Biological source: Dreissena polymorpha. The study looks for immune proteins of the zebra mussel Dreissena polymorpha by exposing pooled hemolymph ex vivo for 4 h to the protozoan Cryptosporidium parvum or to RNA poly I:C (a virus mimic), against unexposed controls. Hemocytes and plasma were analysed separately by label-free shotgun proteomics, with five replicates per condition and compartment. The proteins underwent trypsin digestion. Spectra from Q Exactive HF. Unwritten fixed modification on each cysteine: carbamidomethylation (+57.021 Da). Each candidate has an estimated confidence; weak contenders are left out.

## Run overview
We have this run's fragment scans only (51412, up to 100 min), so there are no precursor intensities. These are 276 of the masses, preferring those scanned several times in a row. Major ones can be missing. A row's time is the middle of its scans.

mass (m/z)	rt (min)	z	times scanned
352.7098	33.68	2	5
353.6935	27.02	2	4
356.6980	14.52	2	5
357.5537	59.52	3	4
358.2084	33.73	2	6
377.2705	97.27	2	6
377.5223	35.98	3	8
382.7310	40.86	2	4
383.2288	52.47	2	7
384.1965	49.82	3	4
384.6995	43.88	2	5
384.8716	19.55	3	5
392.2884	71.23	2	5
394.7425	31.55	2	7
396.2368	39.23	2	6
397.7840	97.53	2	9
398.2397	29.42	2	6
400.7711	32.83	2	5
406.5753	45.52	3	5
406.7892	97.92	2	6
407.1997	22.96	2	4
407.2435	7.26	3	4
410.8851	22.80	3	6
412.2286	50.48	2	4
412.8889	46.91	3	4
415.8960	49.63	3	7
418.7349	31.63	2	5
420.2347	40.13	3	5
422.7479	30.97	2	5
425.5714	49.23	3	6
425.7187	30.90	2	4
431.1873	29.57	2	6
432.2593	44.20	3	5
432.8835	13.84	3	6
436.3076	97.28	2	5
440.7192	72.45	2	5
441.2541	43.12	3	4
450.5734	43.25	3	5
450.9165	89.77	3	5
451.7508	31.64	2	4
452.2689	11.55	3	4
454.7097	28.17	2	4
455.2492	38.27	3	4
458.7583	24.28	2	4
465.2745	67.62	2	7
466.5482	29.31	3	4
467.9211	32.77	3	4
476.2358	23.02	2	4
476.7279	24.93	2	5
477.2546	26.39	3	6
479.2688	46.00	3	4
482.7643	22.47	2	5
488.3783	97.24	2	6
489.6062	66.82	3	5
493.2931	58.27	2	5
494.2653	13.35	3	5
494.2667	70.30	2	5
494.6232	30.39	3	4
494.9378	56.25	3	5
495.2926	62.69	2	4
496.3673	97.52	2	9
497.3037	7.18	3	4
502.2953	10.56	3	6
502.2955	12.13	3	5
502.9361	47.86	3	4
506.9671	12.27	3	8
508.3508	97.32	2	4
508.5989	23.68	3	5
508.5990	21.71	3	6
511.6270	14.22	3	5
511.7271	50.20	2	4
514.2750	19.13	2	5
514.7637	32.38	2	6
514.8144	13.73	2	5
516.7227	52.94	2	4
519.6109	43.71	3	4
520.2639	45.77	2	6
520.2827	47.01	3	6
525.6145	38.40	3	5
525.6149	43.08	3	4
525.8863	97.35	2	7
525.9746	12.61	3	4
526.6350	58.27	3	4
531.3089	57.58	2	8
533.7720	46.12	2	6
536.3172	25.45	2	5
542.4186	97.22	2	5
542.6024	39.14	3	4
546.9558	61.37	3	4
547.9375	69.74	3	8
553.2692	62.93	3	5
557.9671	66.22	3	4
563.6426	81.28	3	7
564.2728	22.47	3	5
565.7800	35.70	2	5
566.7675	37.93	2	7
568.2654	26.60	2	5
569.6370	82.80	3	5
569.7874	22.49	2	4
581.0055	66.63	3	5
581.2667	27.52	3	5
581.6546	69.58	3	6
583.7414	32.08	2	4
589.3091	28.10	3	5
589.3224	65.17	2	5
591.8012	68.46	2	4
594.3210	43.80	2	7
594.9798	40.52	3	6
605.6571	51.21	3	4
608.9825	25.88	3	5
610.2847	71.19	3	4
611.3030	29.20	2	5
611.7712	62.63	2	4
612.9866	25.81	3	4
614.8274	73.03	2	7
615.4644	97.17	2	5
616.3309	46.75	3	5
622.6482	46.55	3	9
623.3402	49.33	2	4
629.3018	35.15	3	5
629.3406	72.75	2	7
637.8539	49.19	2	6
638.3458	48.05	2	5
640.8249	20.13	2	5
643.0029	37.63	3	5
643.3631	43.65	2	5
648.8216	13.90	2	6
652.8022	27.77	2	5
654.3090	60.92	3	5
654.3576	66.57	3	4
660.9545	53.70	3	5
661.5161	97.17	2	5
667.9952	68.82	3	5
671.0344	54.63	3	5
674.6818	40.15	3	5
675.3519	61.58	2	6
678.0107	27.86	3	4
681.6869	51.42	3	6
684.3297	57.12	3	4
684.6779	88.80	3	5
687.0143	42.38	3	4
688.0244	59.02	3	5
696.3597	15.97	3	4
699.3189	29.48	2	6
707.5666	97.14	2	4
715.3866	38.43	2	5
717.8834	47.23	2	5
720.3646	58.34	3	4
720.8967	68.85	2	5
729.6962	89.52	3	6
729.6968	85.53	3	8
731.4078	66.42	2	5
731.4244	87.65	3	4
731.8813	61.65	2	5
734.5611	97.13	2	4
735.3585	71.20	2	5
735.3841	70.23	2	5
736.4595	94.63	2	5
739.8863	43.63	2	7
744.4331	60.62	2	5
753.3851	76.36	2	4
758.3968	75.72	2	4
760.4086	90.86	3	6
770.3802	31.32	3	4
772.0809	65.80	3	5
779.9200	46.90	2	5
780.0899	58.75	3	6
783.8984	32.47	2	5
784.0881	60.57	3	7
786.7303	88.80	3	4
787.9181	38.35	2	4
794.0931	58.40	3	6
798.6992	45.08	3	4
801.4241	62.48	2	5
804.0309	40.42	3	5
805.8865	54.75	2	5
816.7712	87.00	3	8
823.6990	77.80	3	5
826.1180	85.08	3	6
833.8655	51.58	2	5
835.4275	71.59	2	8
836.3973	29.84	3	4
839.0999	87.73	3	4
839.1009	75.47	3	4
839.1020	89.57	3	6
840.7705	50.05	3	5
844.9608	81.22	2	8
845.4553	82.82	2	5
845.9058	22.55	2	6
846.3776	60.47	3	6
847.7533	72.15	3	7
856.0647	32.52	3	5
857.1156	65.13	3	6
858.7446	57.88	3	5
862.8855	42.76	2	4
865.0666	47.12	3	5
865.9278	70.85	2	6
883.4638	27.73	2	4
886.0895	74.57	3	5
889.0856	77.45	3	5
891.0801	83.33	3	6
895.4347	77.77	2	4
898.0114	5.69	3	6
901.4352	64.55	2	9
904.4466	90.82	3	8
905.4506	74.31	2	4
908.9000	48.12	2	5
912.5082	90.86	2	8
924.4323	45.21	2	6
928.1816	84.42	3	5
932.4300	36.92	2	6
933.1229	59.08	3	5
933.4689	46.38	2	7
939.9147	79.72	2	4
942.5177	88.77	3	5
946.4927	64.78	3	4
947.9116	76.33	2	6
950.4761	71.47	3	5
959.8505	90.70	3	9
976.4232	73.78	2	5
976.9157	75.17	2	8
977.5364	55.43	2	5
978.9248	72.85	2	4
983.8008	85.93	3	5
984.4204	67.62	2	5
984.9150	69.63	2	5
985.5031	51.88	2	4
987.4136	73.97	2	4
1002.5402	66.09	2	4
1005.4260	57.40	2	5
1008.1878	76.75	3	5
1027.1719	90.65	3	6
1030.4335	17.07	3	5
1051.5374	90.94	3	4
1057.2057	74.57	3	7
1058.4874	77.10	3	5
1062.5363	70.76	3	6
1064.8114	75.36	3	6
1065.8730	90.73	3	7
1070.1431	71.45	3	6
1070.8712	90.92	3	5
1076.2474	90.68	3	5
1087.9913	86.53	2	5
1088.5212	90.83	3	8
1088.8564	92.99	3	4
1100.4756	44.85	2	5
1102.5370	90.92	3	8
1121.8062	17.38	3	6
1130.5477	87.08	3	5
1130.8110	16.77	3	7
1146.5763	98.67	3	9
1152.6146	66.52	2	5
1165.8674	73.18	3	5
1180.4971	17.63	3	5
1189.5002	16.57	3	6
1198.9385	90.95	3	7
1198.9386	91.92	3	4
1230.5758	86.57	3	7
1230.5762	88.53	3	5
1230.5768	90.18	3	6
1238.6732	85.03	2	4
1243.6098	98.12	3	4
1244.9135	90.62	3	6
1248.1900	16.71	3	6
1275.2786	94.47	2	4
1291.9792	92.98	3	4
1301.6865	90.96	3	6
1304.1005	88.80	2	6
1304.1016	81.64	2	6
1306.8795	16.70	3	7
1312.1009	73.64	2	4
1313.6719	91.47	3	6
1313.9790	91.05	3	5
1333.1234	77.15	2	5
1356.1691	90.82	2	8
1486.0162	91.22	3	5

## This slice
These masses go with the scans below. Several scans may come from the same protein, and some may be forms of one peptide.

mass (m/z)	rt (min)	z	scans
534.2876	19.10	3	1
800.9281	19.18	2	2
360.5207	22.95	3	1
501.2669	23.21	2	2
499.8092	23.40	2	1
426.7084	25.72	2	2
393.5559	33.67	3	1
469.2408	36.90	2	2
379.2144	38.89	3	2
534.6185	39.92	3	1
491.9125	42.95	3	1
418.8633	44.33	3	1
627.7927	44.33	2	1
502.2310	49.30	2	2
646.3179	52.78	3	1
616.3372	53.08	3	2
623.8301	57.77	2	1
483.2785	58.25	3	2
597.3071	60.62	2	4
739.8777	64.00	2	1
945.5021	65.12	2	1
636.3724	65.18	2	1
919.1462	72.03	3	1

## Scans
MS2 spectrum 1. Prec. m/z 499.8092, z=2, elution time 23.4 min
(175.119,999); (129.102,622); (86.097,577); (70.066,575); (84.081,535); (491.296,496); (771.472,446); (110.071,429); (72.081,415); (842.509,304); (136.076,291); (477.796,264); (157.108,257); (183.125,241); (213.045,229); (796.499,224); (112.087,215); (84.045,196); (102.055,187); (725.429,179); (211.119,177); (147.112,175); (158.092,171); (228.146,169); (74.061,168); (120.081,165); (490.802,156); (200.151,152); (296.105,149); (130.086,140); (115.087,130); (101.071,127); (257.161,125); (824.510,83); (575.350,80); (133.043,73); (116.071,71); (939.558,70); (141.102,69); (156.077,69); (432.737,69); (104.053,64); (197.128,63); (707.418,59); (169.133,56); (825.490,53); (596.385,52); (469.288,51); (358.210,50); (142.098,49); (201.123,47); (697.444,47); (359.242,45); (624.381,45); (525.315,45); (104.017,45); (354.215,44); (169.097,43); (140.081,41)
Fragment assignments:
m/z 175.119: y1
m/z 575.350: y5
m/z 771.472: y7
m/z 842.509: y8
m/z 228.146: b2
m/z 525.315: b5
m/z 624.381: b6
m/z 725.429: b7
m/z 157.108: y1-H2O
m/z 158.092: y1-NH3
m/z 257.161: y2-NH3
m/z 358.210: y3-NH3
m/z 825.490: y8-NH3
m/z 211.119: b2-NH3
m/z 707.418: b7-H2O
m/z 354.215: b7-H2O²⁺
m/z 200.151: a2
m/z 596.385: a6
m/z 490.802: prec-H2O²⁺
m/z 491.296: prec-NH3²⁺
m/z 141.102: int. AP-CO
m/z 169.097: int. AP
m/z 169.133: int. PV-CO
m/z 197.128: int. PV
m/z 201.123: int. VT
m/z 70.066: Imm-P
m/z 72.081: Imm-V
m/z 74.061: Imm-T
m/z 112.087: Imm-R-NH3
What it could be: {"RAPVTVTVR": "almost certain, 99%"}
From: Homeobox domain-containing protein (DPMN_163819, A0A9D4EWJ1)

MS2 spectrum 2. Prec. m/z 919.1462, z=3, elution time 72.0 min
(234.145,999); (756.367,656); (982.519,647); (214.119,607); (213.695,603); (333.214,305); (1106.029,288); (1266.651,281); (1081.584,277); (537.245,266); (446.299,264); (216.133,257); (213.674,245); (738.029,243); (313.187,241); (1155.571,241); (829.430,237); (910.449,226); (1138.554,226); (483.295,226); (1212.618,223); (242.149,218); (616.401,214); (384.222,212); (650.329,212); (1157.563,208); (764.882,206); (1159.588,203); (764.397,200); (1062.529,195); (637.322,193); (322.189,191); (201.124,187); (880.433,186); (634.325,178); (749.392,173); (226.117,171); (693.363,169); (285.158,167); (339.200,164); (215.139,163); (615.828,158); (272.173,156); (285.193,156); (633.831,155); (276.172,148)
Fragment assignments:
m/z 234.145: y2
m/z 333.214: y3
m/z 446.299: y4
m/z 616.401: y6
m/z 982.519: y9
m/z 1081.584: y10
m/z 276.172: b2
m/z 1266.651: b10
m/z 633.831: b10²⁺
m/z 764.397: b12²⁺
m/z 1106.029: b18²⁺
m/z 1155.571: b19²⁺
m/z 216.133: y2-H2O
m/z 215.139: y4-NH3²⁺
m/z 650.329: b5-NH3
m/z 537.245: int. QFNF
What it could be: {"KFDIYRDVTQFNFVDNHAVLVSK": "highly likely, 90%"}
From: Transglutaminase-like domain-containing protein (DPMN_165243, A0A9D4EVQ6)

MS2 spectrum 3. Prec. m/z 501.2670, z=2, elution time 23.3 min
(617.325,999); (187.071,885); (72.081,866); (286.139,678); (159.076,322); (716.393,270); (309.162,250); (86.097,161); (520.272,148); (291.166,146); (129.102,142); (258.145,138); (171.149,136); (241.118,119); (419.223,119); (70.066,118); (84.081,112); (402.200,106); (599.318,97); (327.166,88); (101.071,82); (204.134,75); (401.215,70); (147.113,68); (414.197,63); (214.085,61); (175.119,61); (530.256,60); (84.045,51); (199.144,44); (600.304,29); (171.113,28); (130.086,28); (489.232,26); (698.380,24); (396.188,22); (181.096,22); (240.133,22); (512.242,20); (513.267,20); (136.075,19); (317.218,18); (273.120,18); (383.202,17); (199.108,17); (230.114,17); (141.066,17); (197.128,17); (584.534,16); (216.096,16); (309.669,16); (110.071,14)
Fragment assignments:
m/z 147.113: y1
m/z 204.134: y2
m/z 291.166: y3
m/z 419.223: y4
m/z 520.272: y5
m/z 617.325: y6
m/z 309.162: y6²⁺
m/z 716.393: y7
m/z 187.071: b2
m/z 286.139: b3
m/z 129.102: y1-H2O
m/z 130.086: y1-NH3
m/z 401.215: y4-H2O
m/z 402.200: y4-NH3
m/z 599.318: y6-H2O
m/z 600.304: y6-NH3
m/z 698.380: y7-H2O
m/z 159.076: a2
m/z 258.145: a3
m/z 171.113: int. AV
m/z 171.149: int. VV-CO
m/z 181.096: int. PT-H2O
m/z 197.128: int. VP
m/z 199.108: int. PT
m/z 199.144: int. VV
m/z 216.096: int. QS
m/z 230.114: int. TQ
m/z 273.120: int. QSG
m/z 327.166: int. PTQ
m/z 414.197: int. PTQS
m/z 70.066: Imm-P
m/z 72.081: Imm-V
m/z 84.045: Imm-Q-NH3
m/z 84.081: Imm-K-NH3
m/z 101.071: Imm-Q
What it could be: {"DAVVPTQSGK": "almost certain, 99%"}
From: Transglutaminase-like domain-containing protein (DPMN_165243, A0A9D4EVQ6)

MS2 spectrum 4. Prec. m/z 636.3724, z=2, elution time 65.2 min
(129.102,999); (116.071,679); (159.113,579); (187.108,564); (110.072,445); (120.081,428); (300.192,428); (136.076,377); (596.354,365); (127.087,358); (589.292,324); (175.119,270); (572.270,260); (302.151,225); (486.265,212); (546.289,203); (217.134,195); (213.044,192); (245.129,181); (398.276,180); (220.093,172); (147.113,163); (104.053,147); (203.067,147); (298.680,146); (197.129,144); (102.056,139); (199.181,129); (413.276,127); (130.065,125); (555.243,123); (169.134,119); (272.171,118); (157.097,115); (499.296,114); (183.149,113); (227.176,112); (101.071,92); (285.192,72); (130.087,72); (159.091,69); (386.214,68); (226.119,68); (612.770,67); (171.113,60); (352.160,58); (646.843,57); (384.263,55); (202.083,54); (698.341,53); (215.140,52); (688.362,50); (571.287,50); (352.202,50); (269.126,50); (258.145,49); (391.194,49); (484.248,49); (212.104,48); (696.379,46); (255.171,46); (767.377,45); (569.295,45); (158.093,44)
Fragment assignments: none
What it could be: no confident match

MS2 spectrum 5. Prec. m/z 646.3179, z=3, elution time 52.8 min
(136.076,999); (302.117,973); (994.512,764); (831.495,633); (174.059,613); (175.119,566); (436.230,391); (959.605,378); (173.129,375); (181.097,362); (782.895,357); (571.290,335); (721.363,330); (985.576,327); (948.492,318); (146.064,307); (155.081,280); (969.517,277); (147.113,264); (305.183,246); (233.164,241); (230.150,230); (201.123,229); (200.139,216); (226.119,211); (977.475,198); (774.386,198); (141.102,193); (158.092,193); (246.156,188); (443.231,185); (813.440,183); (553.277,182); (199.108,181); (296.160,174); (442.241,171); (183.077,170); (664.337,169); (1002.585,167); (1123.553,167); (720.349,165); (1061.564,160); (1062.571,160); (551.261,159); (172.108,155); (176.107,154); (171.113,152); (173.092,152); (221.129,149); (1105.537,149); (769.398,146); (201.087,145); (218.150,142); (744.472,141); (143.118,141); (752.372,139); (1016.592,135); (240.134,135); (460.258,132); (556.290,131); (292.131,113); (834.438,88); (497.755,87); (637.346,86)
Fragment assignments:
m/z 147.113: y1
m/z 305.183: y3
m/z 442.241: y4
m/z 556.290: y5
m/z 769.398: y7
m/z 994.512: y9
m/z 497.755: y9²⁺
m/z 782.895: y14²⁺
m/z 174.059: b1
m/z 302.117: b2
m/z 230.150: y2-H2O
m/z 637.346: y6-H2O
m/z 752.372: y7-NH3
m/z 977.475: y9-NH3
m/z 1105.537: y10-NH3
m/z 553.277: y10-NH3²⁺
m/z 774.386: y14-NH3²⁺
m/z 146.064: a1
m/z 296.160: int. PPT
m/z 443.231: int. PPTF
m/z 571.290: int. PPTFQ
What it could be: {"(ac)-MQAPPTFQPQNVNHGTK": "almost certain, 99%"}
From: Transglutaminase-like domain-containing protein (DPMN_165243, A0A9D4EVQ6)

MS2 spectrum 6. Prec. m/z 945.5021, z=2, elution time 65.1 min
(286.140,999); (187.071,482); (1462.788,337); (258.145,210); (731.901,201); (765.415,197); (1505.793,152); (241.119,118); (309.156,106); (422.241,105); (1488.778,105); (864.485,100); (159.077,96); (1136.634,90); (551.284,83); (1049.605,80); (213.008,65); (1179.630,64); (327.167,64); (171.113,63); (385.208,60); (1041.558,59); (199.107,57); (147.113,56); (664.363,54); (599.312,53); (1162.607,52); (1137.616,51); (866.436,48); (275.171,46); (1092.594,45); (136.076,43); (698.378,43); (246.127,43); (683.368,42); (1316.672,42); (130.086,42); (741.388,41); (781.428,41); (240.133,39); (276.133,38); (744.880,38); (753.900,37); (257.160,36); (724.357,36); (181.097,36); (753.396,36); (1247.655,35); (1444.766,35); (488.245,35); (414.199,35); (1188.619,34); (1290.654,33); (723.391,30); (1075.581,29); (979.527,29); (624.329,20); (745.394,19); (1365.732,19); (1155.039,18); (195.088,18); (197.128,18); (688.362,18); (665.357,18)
Fragment assignments: none
What it could be: unknown

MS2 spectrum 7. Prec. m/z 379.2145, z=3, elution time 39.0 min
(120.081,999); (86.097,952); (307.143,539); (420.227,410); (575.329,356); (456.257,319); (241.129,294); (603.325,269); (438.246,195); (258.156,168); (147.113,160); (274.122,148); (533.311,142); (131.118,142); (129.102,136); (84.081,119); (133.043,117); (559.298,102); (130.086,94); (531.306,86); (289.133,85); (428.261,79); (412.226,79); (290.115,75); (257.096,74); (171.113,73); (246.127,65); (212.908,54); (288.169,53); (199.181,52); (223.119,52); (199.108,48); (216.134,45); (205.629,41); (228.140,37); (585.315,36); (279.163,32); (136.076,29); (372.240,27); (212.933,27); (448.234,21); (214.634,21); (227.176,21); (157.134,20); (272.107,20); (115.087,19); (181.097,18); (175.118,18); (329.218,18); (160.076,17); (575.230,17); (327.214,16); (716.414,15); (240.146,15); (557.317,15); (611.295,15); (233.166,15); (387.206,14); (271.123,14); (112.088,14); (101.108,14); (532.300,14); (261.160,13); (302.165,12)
Fragment assignments:
m/z 147.113: y1
m/z 307.143: y2
m/z 420.227: y3
m/z 533.311: y4
m/z 258.156: b2
m/z 456.257: b4
m/z 603.325: b5
m/z 302.165: b5²⁺
m/z 716.414: b6
m/z 129.102: y1-H2O
m/z 130.086: y1-NH3
m/z 289.133: y2-H2O
m/z 290.115: y2-NH3
m/z 240.146: b2-H2O
m/z 241.129: b2-NH3
m/z 438.246: b4-H2O
m/z 585.315: b5-H2O
m/z 327.214: a3
m/z 428.261: a4
m/z 575.329: a5
m/z 171.113: int. PT-CO
m/z 181.097: int. PT-H2O
m/z 199.108: int. PT
m/z 199.181: int. IL-CO
m/z 227.176: int. IL
m/z 233.166: int. FI-CO
m/z 246.127: int. LC-CO
m/z 261.160: int. FI
m/z 274.122: int. LC
m/z 387.206: int. ILC
m/z 84.081: Imm-K-NH3
m/z 86.097: Imm-L/I
m/z 101.108: Imm-K
m/z 112.088: Imm-R-NH3
m/z 120.081: Imm-F
m/z 133.043: Imm-C(cam)
What it could be: {"TRPTFILCK": "almost certain, 99%"}
From: Transglutaminase-like domain-containing protein (DPMN_165243, A0A9D4EVQ6)

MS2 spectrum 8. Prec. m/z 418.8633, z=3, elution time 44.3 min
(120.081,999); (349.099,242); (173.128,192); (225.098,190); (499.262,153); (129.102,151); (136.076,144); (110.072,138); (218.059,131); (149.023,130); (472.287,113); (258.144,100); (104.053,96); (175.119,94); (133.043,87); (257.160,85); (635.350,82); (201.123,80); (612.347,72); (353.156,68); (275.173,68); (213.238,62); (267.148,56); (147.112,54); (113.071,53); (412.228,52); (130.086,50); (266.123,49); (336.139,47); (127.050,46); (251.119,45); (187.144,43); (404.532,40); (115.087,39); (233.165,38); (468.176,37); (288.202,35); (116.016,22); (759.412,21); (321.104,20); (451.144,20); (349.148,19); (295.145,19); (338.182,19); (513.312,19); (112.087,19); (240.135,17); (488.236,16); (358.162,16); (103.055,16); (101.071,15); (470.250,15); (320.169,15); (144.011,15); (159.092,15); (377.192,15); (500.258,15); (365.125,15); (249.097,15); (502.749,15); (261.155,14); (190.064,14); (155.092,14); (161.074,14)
Fragment assignments:
m/z 147.112: y1
m/z 275.173: y2
m/z 412.228: y3
m/z 499.262: y4
m/z 612.347: y5
m/z 759.412: y6
m/z 218.059: b2
m/z 349.099: b3
m/z 129.102: y1-H2O
m/z 130.086: y1-NH3
m/z 257.160: y2-H2O
m/z 258.144: y2-NH3
m/z 133.043: a1
m/z 190.064: a2
m/z 321.104: a3
m/z 173.128: int. IS-CO
m/z 201.123: int. IS
m/z 225.098: int. SH
m/z 266.123: int. HQ
m/z 267.148: int. FF-CO
m/z 295.145: int. FF
m/z 320.169: int. ISH-H2O
m/z 336.139: int. GMF
m/z 338.182: int. ISH
m/z 353.156: int. SHQ
m/z 101.071: Imm-Q
m/z 104.053: Imm-M
m/z 110.072: Imm-H
m/z 120.081: Imm-F
What it could be: {"CGMFFISHQK": "almost certain, 99%"}
From: Transglutaminase-like domain-containing protein (DPMN_165243, A0A9D4EVQ6)

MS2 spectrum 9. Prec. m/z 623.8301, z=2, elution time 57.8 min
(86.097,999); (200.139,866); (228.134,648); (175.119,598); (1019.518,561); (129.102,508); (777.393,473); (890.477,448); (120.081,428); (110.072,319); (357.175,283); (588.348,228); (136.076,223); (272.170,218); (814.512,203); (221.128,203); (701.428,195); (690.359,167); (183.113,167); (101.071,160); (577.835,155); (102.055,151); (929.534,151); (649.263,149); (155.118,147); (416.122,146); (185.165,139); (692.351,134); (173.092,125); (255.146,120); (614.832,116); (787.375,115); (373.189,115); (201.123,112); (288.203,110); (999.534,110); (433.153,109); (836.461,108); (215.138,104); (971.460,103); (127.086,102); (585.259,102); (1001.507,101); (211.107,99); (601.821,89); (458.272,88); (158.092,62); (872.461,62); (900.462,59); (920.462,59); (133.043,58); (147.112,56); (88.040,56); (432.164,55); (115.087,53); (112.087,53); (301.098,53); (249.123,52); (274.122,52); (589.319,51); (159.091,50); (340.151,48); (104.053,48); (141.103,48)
Fragment assignments:
m/z 175.119: y1
m/z 272.170: y2
m/z 458.272: y4
m/z 690.359: y6
m/z 777.393: y7
m/z 890.477: y8
m/z 1019.518: y9
m/z 228.134: b2
m/z 357.175: b3
m/z 158.092: y1-NH3
m/z 255.146: y2-NH3
m/z 872.461: y8-H2O
m/z 1001.507: y9-H2O
m/z 211.107: b2-NH3
m/z 340.151: b3-NH3
m/z 200.139: a2
m/z 183.113: int. LS-H2O
m/z 201.123: int. LS
m/z 86.097: Imm-L/I
m/z 102.055: Imm-E
m/z 104.053: Imm-M
m/z 112.087: Imm-R-NH3
What it could be: {"NLELSTMSVPR": "almost certain, 99%"}
From: Homeobox domain-containing protein (DPMN_163819, A0A9D4EWJ1)

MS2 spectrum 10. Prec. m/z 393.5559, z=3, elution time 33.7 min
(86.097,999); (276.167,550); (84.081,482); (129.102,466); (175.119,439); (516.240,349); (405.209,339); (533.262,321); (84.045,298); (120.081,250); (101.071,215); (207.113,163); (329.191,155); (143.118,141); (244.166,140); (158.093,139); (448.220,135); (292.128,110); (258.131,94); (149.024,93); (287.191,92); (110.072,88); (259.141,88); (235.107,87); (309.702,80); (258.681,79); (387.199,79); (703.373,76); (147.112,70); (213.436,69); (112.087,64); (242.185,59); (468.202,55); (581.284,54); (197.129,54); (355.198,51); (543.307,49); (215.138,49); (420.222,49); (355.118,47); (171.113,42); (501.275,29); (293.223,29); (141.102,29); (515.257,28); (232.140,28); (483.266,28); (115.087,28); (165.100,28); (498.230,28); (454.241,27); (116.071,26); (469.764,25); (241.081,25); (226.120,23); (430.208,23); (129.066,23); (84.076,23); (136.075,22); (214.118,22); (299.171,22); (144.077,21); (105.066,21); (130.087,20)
Fragment assignments:
m/z 175.119: y1
m/z 276.167: y2
m/z 405.209: y3
m/z 533.262: y4
m/z 703.373: y6
m/z 242.185: b2
m/z 158.093: y1-NH3
m/z 259.141: y2-NH3
m/z 387.199: y3-H2O
m/z 515.257: y4-H2O
m/z 516.240: y4-NH3
m/z 258.131: y4-H2O²⁺
m/z 143.118: int. GL-CO
m/z 171.113: int. GL
m/z 207.113: int. SF-CO
m/z 235.107: int. SF
m/z 292.128: int. SFG
m/z 299.171: int. GLQ
m/z 420.222: int. KSFG
m/z 84.045: Imm-E-H2O
m/z 84.081: Imm-K-NH3
m/z 86.097: Imm-L/I
m/z 101.071: Imm-Q
m/z 112.087: Imm-R-NH3
m/z 120.081: Imm-F
What it could be: {"LKSFGLQETR": "almost certain, 98%"}
From: Transglutaminase-like domain-containing protein (DPMN_165243, A0A9D4EVQ6)
Apparently also in the isolation window: GCHLLVATPGR/3 at m/z 394.22, with y2 232.140, y3 329.191, b3 355.118, b4 468.202, y5 501.275, b5 581.284

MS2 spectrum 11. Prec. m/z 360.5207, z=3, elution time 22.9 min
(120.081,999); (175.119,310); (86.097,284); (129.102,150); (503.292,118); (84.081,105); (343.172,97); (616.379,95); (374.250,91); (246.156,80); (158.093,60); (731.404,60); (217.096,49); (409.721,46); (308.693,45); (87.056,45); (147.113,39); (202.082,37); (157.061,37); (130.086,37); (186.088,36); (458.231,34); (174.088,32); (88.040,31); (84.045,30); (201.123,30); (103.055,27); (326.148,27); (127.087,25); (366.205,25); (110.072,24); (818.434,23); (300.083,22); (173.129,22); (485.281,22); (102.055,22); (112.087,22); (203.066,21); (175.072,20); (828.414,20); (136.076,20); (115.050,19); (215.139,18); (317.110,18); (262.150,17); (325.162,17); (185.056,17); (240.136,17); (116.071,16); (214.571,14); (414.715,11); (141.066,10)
Fragment assignments:
m/z 175.119: y1
m/z 246.156: y2
m/z 374.250: y3
m/z 503.292: y4
m/z 616.379: y5
m/z 308.693: y5²⁺
m/z 731.404: y6
m/z 366.205: y6²⁺
m/z 818.434: y7
m/z 409.721: y7²⁺
m/z 158.093: y1-NH3
m/z 485.281: y4-H2O
m/z 458.231: y8-NH3²⁺
m/z 174.088: int. NS-CO
m/z 175.072: int. SD-CO
m/z 185.056: int. SD-H2O
m/z 202.082: int. NS
m/z 203.066: int. SD
m/z 317.110: int. NSD
m/z 84.045: Imm-E-H2O
m/z 84.081: Imm-K-NH3
m/z 86.097: Imm-L/I
m/z 87.056: Imm-N
m/z 88.040: Imm-D
m/z 102.055: Imm-E
m/z 112.087: Imm-R-NH3
m/z 120.081: Imm-F
What it could be: {"FNSDLEKAR": "almost certain, 99%"}
From: Transglutaminase-like domain-containing protein (DPMN_165243, A0A9D4EVQ6)

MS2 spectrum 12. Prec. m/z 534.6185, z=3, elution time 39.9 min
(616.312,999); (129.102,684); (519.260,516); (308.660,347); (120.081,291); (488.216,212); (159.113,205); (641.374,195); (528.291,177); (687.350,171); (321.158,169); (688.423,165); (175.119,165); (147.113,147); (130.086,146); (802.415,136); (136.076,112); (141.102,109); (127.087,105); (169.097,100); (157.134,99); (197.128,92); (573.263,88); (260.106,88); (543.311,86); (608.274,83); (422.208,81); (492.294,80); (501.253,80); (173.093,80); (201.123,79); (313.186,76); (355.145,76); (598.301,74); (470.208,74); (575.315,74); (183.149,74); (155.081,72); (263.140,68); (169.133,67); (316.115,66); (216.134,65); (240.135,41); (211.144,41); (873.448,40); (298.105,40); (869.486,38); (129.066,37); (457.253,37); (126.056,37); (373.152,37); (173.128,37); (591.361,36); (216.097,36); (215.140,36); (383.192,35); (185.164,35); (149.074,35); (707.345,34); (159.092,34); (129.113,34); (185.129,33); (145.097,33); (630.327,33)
Fragment assignments: none
What it could be: no peptide assigned
Some peaks fit a peptide that may have been co-isolated: EADILAANPR/2 at m/z 535.28, with y1 175.119, b3 316.115, y4 457.253, y5 528.291, y6 641.374, y8 869.486

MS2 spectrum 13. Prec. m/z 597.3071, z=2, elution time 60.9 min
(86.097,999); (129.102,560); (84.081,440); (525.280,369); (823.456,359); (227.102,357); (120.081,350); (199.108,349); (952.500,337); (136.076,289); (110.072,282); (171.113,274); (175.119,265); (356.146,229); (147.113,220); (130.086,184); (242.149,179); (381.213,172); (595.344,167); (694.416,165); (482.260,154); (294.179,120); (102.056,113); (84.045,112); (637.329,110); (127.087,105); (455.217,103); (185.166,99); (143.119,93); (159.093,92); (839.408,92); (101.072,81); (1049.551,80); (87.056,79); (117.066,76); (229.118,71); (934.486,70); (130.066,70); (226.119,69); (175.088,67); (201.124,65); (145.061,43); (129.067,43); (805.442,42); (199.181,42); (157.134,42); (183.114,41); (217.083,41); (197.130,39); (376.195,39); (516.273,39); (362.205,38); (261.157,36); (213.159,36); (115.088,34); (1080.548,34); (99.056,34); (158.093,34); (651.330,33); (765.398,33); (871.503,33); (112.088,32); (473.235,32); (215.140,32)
Fragment assignments:
m/z 147.113: y1
m/z 294.179: y2
m/z 381.213: y3
m/z 482.260: y4
m/z 595.344: y5
m/z 694.416: y6
m/z 823.456: y7
m/z 952.500: y8
m/z 1049.551: y9
m/z 525.280: y9²⁺
m/z 145.061: b2
m/z 129.102: y1-H2O
m/z 130.086: y1-NH3
m/z 805.442: y7-H2O
m/z 934.486: y8-H2O
m/z 516.273: y9-H2O²⁺
m/z 117.066: a2
m/z 185.166: int. VL-CO
m/z 197.130: int. LT-H2O
m/z 199.108: int. PE-CO
m/z 201.124: int. EV-CO
m/z 213.159: int. VL
m/z 215.140: int. LT
m/z 227.102: int. PE
m/z 229.118: int. EV
m/z 356.146: int. PEE
m/z 455.217: int. PEEV
m/z 84.045: Imm-E-H2O
m/z 84.081: Imm-K-NH3
m/z 86.097: Imm-L/I
m/z 102.056: Imm-E
m/z 120.081: Imm-F
What it could be: {"GSPEEVLTSFK": "almost certain, 99%"}
From: Transglutaminase-like domain-containing protein (DPMN_165243, A0A9D4EVQ6)

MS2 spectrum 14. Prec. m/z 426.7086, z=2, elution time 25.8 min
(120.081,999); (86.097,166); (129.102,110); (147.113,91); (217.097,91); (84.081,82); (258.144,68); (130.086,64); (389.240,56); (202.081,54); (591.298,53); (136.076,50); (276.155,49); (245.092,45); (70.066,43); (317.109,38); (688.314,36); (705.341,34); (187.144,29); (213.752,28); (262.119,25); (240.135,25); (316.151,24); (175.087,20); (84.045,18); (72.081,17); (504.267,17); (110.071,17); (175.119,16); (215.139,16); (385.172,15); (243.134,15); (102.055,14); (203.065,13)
Fragment assignments:
m/z 147.113: y1
m/z 276.155: y2
m/z 389.240: y3
m/z 504.267: y4
m/z 591.298: y5
m/z 705.341: y6
m/z 262.119: b2
m/z 129.102: y1-H2O
m/z 130.086: y1-NH3
m/z 258.144: y2-H2O
m/z 688.314: y6-NH3
m/z 245.092: b2-NH3
m/z 202.081: int. NS
m/z 203.065: int. SD
m/z 215.139: int. LE-CO
m/z 243.134: int. LE
m/z 316.151: int. SDL
m/z 317.109: int. NSD
m/z 84.045: Imm-E-H2O
m/z 84.081: Imm-K-NH3
m/z 86.097: Imm-L/I
m/z 102.055: Imm-E
m/z 120.081: Imm-F
What it could be: {"FNSDLEK": "about even, 50%", "FNSDIEK": "about even, 50%"}
I/L variants: identical fragment masses.
From: Transglutaminase-like domain-containing protein (DPMN_165243, A0A9D4EVQ6)

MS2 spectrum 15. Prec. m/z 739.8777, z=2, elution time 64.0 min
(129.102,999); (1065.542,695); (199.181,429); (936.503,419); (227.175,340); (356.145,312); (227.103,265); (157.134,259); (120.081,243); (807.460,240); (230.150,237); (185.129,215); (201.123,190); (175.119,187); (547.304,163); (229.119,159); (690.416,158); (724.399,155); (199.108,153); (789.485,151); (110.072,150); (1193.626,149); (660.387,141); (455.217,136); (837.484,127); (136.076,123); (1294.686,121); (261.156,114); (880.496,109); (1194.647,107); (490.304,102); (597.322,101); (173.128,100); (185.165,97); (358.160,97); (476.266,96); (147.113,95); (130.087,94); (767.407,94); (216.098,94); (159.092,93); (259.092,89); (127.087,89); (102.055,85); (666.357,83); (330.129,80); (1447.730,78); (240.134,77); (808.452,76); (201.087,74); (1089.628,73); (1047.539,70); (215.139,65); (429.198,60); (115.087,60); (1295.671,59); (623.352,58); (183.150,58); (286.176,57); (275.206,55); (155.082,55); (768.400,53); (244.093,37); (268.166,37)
Fragment assignments: none
What it could be: unidentified

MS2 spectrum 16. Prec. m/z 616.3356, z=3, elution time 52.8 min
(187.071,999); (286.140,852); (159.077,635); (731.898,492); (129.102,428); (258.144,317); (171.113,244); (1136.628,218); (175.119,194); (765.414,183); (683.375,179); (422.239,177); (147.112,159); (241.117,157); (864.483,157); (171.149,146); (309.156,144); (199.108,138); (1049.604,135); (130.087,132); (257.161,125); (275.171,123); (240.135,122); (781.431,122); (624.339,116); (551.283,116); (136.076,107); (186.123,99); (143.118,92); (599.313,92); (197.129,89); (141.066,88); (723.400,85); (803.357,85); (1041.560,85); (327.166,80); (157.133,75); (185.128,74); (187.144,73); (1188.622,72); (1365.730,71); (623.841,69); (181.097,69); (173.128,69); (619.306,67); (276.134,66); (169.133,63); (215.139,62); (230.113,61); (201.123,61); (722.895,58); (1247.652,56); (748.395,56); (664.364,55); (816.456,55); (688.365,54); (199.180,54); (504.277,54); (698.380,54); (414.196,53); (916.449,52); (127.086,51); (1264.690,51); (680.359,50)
Relative to scan 3, the neutral mass is about 845.47 Da heavier. The peaks in common include scan 3's b2, b3 and y1. Moved by the same mass, divided by the ion's charge: scan 3's y2 to 1049.604 (y9 here), y3 to 1136.628 (y10 here), y4 to 1264.690 (y11 here), y5 to 1365.730 (y12 here), y6²⁺ to 731.898 (y13²⁺ here).
Fragment assignments:
m/z 147.112: y1
m/z 275.171: y2
m/z 422.239: y3
m/z 551.283: y4
m/z 664.364: y5
m/z 765.414: y6
m/z 864.483: y7
m/z 1049.604: y9
m/z 1136.628: y10
m/z 1264.690: y11
m/z 1365.730: y12
m/z 683.375: y12²⁺
m/z 731.898: y13²⁺
m/z 781.431: y14²⁺
m/z 187.071: b2
m/z 286.140: b3
m/z 129.102: y1-H2O
m/z 130.087: y1-NH3
m/z 257.161: y2-H2O
m/z 748.395: y6-NH3
m/z 1247.652: y11-NH3
m/z 623.841: y11-H2O²⁺
m/z 624.339: y11-NH3²⁺
m/z 722.895: y13-H2O²⁺
m/z 159.077: a2
m/z 258.144: a3
m/z 143.118: int. AV-CO
m/z 169.133: int. VP-CO
m/z 171.113: int. AV
m/z 173.128: int. VT-CO
m/z 181.097: int. PT-H2O
m/z 186.123: int. GK
m/z 187.144: int. TL-CO
m/z 197.129: int. VP
m/z 199.108: int. PT
m/z 201.123: int. VT
m/z 215.139: int. TL
m/z 230.113: int. TQ
m/z 276.134: int. FQ
m/z 309.156: int. PTQ-H2O
m/z 327.166: int. PTQ
m/z 414.196: int. PTQS
m/z 599.313: int. PTQSGK
m/z 723.400: y13-H2O²⁺+i
What it could be: {"DAVVPTQSGKVTLEFQK": "almost certain, 99%"}
From: Transglutaminase-like domain-containing protein (DPMN_165243, A0A9D4EVQ6)

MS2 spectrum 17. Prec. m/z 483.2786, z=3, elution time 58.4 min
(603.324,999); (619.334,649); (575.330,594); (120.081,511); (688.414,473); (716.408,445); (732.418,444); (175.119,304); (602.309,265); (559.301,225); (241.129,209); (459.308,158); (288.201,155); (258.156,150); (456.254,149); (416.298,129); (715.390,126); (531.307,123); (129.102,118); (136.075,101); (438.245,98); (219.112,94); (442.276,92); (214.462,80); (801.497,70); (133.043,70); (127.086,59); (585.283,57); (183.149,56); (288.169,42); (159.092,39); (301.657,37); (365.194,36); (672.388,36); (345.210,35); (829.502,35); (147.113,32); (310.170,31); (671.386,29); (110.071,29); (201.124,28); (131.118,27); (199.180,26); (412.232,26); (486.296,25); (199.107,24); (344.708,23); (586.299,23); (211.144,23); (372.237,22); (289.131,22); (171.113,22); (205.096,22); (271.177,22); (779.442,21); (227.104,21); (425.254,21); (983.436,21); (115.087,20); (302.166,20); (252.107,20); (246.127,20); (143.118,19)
Against scan 7, the neutral mass is about 312.19 Da heavier. The peaks in common include scan 7's b2, b4, b5, b5²⁺ and b6. Shifted by that mass: that scan's y1 to 459.308 (y3 here), y2 to 619.334 (y4 here), y3 to 732.418 (y5 here).
Fragment assignments:
m/z 175.119: y1
m/z 288.201: y2
m/z 459.308: y3
m/z 619.334: y4
m/z 310.170: y4²⁺
m/z 732.418: y5
m/z 258.156: b2
m/z 456.254: b4
m/z 603.324: b5
m/z 302.166: b5²⁺
m/z 716.408: b6
m/z 271.177: y2-NH3
m/z 442.276: y3-NH3
m/z 602.309: y4-NH3
m/z 301.657: y4-NH3²⁺
m/z 715.390: y5-NH3
m/z 241.129: b2-NH3
m/z 438.245: b4-H2O
m/z 586.299: b5-NH3
m/z 575.330: a5
m/z 688.414: a6
m/z 171.113: int. PT-CO
m/z 199.107: int. PT
m/z 120.081: Imm-F
m/z 133.043: Imm-C(cam)
What it could be: {"TRPTFILCK(carb)LR": "highly likely, 90%"}
From: Transglutaminase-like domain-containing protein (DPMN_165243, A0A9D4EVQ6)

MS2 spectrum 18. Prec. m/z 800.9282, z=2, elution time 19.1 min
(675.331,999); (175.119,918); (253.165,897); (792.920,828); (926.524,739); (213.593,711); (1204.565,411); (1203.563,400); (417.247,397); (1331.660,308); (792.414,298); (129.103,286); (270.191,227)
Fragment assignments:
m/z 175.119: y1
m/z 417.247: y3
m/z 675.331: y5
m/z 1203.563: y10
m/z 1331.660: y11
m/z 270.191: b2
m/z 926.524: b8
m/z 253.165: b2-NH3
m/z 792.414: prec-NH3²⁺
m/z 1204.565: y10+i
What it could be: {"LRKPGMKDEELER": "highly likely, 90%"}
From: Transglutaminase-like domain-containing protein (DPMN_165243, A0A9D4EVQ6)

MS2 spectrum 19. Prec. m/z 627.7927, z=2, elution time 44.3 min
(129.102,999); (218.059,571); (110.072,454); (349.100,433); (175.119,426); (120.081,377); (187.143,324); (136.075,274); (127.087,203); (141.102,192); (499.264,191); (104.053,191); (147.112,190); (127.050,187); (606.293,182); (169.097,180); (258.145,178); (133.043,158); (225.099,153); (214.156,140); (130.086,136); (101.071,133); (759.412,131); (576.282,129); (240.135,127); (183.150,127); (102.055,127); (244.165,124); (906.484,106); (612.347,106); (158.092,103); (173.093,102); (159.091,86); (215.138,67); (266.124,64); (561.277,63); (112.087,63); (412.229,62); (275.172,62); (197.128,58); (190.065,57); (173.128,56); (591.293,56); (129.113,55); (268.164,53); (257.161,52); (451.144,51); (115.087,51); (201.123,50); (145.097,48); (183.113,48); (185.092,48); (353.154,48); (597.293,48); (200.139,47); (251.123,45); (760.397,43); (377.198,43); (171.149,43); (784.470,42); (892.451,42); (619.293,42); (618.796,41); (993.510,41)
The same neutral mass as scan 8, in a different charge state and at about the same time. Shared peaks include scan 8's b2, b3, y1, y2, y3, y4, y5 and y6.
Fragment assignments:
m/z 147.112: y1
m/z 275.172: y2
m/z 412.229: y3
m/z 499.264: y4
m/z 612.347: y5
m/z 759.412: y6
m/z 906.484: y7
m/z 218.059: b2
m/z 349.100: b3
m/z 129.102: y1-H2O
m/z 130.086: y1-NH3
m/z 257.161: y2-H2O
m/z 258.145: y2-NH3
m/z 133.043: a1
m/z 190.065: a2
m/z 618.796: prec-H2O²⁺
m/z 353.154: int. SHQ
m/z 101.071: Imm-Q
m/z 104.053: Imm-M
m/z 110.072: Imm-H
m/z 120.081: Imm-F
m/z 619.293: prec-H2O²⁺+i
What it could be: {"CGMFFISHQK": "almost certain, 99%"}
From: Transglutaminase-like domain-containing protein (DPMN_165243, A0A9D4EVQ6)

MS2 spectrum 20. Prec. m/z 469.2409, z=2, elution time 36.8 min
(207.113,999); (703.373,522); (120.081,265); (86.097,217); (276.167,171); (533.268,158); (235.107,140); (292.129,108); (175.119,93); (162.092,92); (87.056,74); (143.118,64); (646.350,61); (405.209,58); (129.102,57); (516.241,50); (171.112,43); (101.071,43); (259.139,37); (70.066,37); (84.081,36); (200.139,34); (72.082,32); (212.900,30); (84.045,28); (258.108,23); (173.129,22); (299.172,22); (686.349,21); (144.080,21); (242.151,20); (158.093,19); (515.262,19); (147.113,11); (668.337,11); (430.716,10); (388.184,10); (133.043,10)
Compared with scan 10, the neutral mass is about 241.18 Da lighter. The peaks in common include scan 10's y1, y2 and y6.
Fragment assignments:
m/z 175.119: y1
m/z 276.167: y2
m/z 646.350: y5
m/z 703.373: y6
m/z 235.107: b2
m/z 292.129: b3
m/z 405.209: b4
m/z 533.268: b5
m/z 158.093: y1-NH3
m/z 259.139: y2-NH3
m/z 388.184: y3-NH3
m/z 686.349: y6-NH3
m/z 515.262: b5-H2O
m/z 516.241: b5-NH3
m/z 207.113: a2
m/z 143.118: int. GL-CO
m/z 171.112: int. GL
m/z 242.151: int. LQ
m/z 258.108: int. QE
m/z 299.172: int. GLQ
m/z 84.045: Imm-E-H2O
m/z 86.097: Imm-L/I
m/z 101.071: Imm-Q
m/z 120.081: Imm-F
What it could be: {"SFGLQETR": "almost certain, 99%"}
From: Transglutaminase-like domain-containing protein (DPMN_165243, A0A9D4EVQ6)

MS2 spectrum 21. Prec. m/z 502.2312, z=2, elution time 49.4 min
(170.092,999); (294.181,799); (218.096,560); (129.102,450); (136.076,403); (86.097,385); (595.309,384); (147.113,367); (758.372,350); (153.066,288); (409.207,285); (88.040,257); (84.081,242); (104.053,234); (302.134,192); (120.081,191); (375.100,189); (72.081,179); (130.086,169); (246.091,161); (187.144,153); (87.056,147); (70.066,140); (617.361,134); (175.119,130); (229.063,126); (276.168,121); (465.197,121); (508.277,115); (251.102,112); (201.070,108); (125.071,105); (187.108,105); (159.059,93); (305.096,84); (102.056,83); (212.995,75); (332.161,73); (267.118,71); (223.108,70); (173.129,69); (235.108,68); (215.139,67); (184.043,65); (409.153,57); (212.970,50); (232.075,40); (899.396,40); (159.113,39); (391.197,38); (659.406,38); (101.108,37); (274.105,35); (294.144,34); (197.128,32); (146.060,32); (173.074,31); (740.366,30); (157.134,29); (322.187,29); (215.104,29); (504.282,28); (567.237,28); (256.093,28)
Fragment assignments:
m/z 147.113: y1
m/z 294.181: y2
m/z 409.207: y3
m/z 508.277: y4
m/z 595.309: y5
m/z 758.372: y6
m/z 246.091: b2
m/z 409.153: b3
m/z 129.102: y1-H2O
m/z 130.086: y1-NH3
m/z 276.168: y2-H2O
m/z 391.197: y3-H2O
m/z 740.366: y6-H2O
m/z 229.063: b2-NH3
m/z 87.056: a1
m/z 218.096: a2
m/z 159.113: int. SV-CO
m/z 187.108: int. SV
m/z 215.104: int. VD
m/z 223.108: int. YS-CO
m/z 251.102: int. YS
m/z 302.134: int. SVD
m/z 465.197: int. YSVD
m/z 72.081: Imm-V
m/z 84.081: Imm-K-NH3
m/z 88.040: Imm-D
m/z 101.108: Imm-K
m/z 104.053: Imm-M
m/z 120.081: Imm-F
m/z 136.076: Imm-Y
What it could be: {"NMYSVDFK": "almost certain, 99%"}
From: Transglutaminase-like domain-containing protein (DPMN_165243, A0A9D4EVQ6)

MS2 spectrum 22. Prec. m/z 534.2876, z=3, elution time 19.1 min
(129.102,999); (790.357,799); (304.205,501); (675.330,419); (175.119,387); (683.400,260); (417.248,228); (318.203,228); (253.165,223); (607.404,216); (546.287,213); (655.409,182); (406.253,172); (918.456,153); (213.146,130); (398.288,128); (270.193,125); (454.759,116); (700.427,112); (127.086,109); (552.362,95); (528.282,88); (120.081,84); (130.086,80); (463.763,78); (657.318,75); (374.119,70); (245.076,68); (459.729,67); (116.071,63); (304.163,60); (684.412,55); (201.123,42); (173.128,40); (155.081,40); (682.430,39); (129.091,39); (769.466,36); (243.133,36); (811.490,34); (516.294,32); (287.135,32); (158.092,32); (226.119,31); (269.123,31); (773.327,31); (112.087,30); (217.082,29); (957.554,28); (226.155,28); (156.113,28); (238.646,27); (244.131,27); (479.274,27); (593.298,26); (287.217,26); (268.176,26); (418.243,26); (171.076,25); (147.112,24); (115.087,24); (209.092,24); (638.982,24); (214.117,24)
Same neutral mass as scan 18, at another charge and at about the same time. Shared peaks include scan 18's b2, y1, y3 and y5.
Fragment assignments:
m/z 175.119: y1
m/z 304.163: y2
m/z 417.248: y3
m/z 546.287: y4
m/z 675.330: y5
m/z 790.357: y6
m/z 918.456: y7
m/z 459.729: y7²⁺
m/z 270.193: b2
m/z 398.288: b3
m/z 552.362: b5
m/z 683.400: b6
m/z 811.490: b7
m/z 406.253: b7²⁺
m/z 463.763: b8²⁺
m/z 528.282: b9²⁺
m/z 158.092: y1-NH3
m/z 287.135: y2-NH3
m/z 657.318: y5-H2O
m/z 773.327: y6-NH3
m/z 253.165: b2-NH3
m/z 127.086: b2-NH3²⁺
m/z 268.176: b5-NH3²⁺
m/z 454.759: b8-H2O²⁺
m/z 655.409: a6
m/z 155.081: int. PG
m/z 217.082: int. DE-CO
m/z 226.155: int. KP
m/z 243.133: int. EL
m/z 244.131: int. KD
m/z 245.076: int. DE
m/z 374.119: int. DEE
m/z 112.087: Imm-R-NH3
What it could be: {"LRKPGMKDEELER": "almost certain, 99%"}
From: Transglutaminase-like domain-containing protein (DPMN_165243, A0A9D4EVQ6)

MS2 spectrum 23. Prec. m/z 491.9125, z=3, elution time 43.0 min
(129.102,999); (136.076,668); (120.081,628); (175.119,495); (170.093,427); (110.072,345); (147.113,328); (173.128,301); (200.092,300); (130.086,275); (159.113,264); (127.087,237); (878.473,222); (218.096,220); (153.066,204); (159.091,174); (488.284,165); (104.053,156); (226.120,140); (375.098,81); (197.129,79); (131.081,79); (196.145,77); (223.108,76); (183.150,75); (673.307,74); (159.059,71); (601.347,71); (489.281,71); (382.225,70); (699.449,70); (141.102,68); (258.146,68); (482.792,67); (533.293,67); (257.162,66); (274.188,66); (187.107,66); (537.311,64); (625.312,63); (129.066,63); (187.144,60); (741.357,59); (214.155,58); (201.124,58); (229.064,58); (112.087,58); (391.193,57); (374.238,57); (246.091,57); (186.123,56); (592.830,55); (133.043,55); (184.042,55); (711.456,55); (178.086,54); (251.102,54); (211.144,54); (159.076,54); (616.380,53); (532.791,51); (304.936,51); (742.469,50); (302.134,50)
Fragment assignments:
m/z 147.113: y1
m/z 374.238: y3
m/z 488.284: y4
m/z 616.380: y5
m/z 382.225: y6²⁺
m/z 878.473: y7
m/z 489.281: y8²⁺
m/z 532.791: y9²⁺
m/z 246.091: b2
m/z 129.102: y1-H2O
m/z 130.086: y1-NH3
m/z 257.162: y2-H2O
m/z 258.146: y2-NH3
m/z 229.064: b2-NH3
m/z 218.096: a2
m/z 302.134: int. SVD
m/z 104.053: Imm-M
m/z 120.081: Imm-F
m/z 136.076: Imm-Y
m/z 533.293: y9²⁺+i
What it could be: {"NMYSVDFKNVQK via the M+1 peak": "almost certain, 99%"}
From: Transglutaminase-like domain-containing protein (DPMN_165243, A0A9D4EVQ6)

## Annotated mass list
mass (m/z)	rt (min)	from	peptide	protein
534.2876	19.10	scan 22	LRKPGMKDEELER	Transglutaminase-like domain-containing protein (A0A9D4EVQ6)
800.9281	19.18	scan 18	LRKPGMKDEELER	Transglutaminase-like domain-containing protein (A0A9D4EVQ6)
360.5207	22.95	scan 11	FNSDLEKAR	Transglutaminase-like domain-containing protein (A0A9D4EVQ6)
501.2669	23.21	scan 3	DAVVPTQSGK	Transglutaminase-like domain-containing protein (A0A9D4EVQ6)
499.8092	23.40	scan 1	RAPVTVTVR	Homeobox domain-containing protein (A0A9D4EWJ1)
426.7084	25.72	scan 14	FNSDLEK (I or L uncertain)	Transglutaminase-like domain-containing protein (A0A9D4EVQ6)
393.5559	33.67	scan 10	LKSFGLQETR	Transglutaminase-like domain-containing protein (A0A9D4EVQ6)
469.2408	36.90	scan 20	SFGLQETR	Transglutaminase-like domain-containing protein (A0A9D4EVQ6)
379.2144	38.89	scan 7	TRPTFILCK	Transglutaminase-like domain-containing protein (A0A9D4EVQ6)
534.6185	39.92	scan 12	no label	-
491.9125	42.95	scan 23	NMYSVDFKNVQK via the M+1 peak	Transglutaminase-like domain-containing protein (A0A9D4EVQ6)
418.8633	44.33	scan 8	CGMFFISHQK	Transglutaminase-like domain-containing protein (A0A9D4EVQ6)
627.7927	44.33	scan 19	CGMFFISHQK	Transglutaminase-like domain-containing protein (A0A9D4EVQ6)
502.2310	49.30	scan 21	NMYSVDFK	Transglutaminase-like domain-containing protein (A0A9D4EVQ6)
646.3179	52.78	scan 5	(ac)-MQAPPTFQPQNVNHGTK	Transglutaminase-like domain-containing protein (A0A9D4EVQ6)
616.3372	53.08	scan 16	DAVVPTQSGKVTLEFQK	Transglutaminase-like domain-containing protein (A0A9D4EVQ6)
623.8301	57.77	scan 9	NLELSTMSVPR	Homeobox domain-containing protein (A0A9D4EWJ1)
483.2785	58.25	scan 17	TRPTFILCK(carb)LR	Transglutaminase-like domain-containing protein (A0A9D4EVQ6)
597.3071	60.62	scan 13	GSPEEVLTSFK	Transglutaminase-like domain-containing protein (A0A9D4EVQ6)
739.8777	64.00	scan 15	no label	-
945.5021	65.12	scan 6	no label	-
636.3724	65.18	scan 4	no label	-
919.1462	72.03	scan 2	KFDIYRDVTQFNFVDNHAVLVSK	Transglutaminase-like domain-containing protein (A0A9D4EVQ6)

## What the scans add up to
- Scans 1 and 9: 2 peptides of Homeobox domain-containing protein (DPMN_163819, A0A9D4EWJ1). These scans cover residues 302-321 of its 391 residues.
- Scans 2, 3, 5, 7, 8, 10, 11, 13, 14, 16, 17, 18, 19, 20, 21, 22 and 23: 15 peptides of Transglutaminase-like domain-containing protein (DPMN_165243, A0A9D4EVQ6). These scans cover residues 1-17, 28-50, 69-77, 87-109, 240-249, 290-299 and 379-417 of its 1299 residues.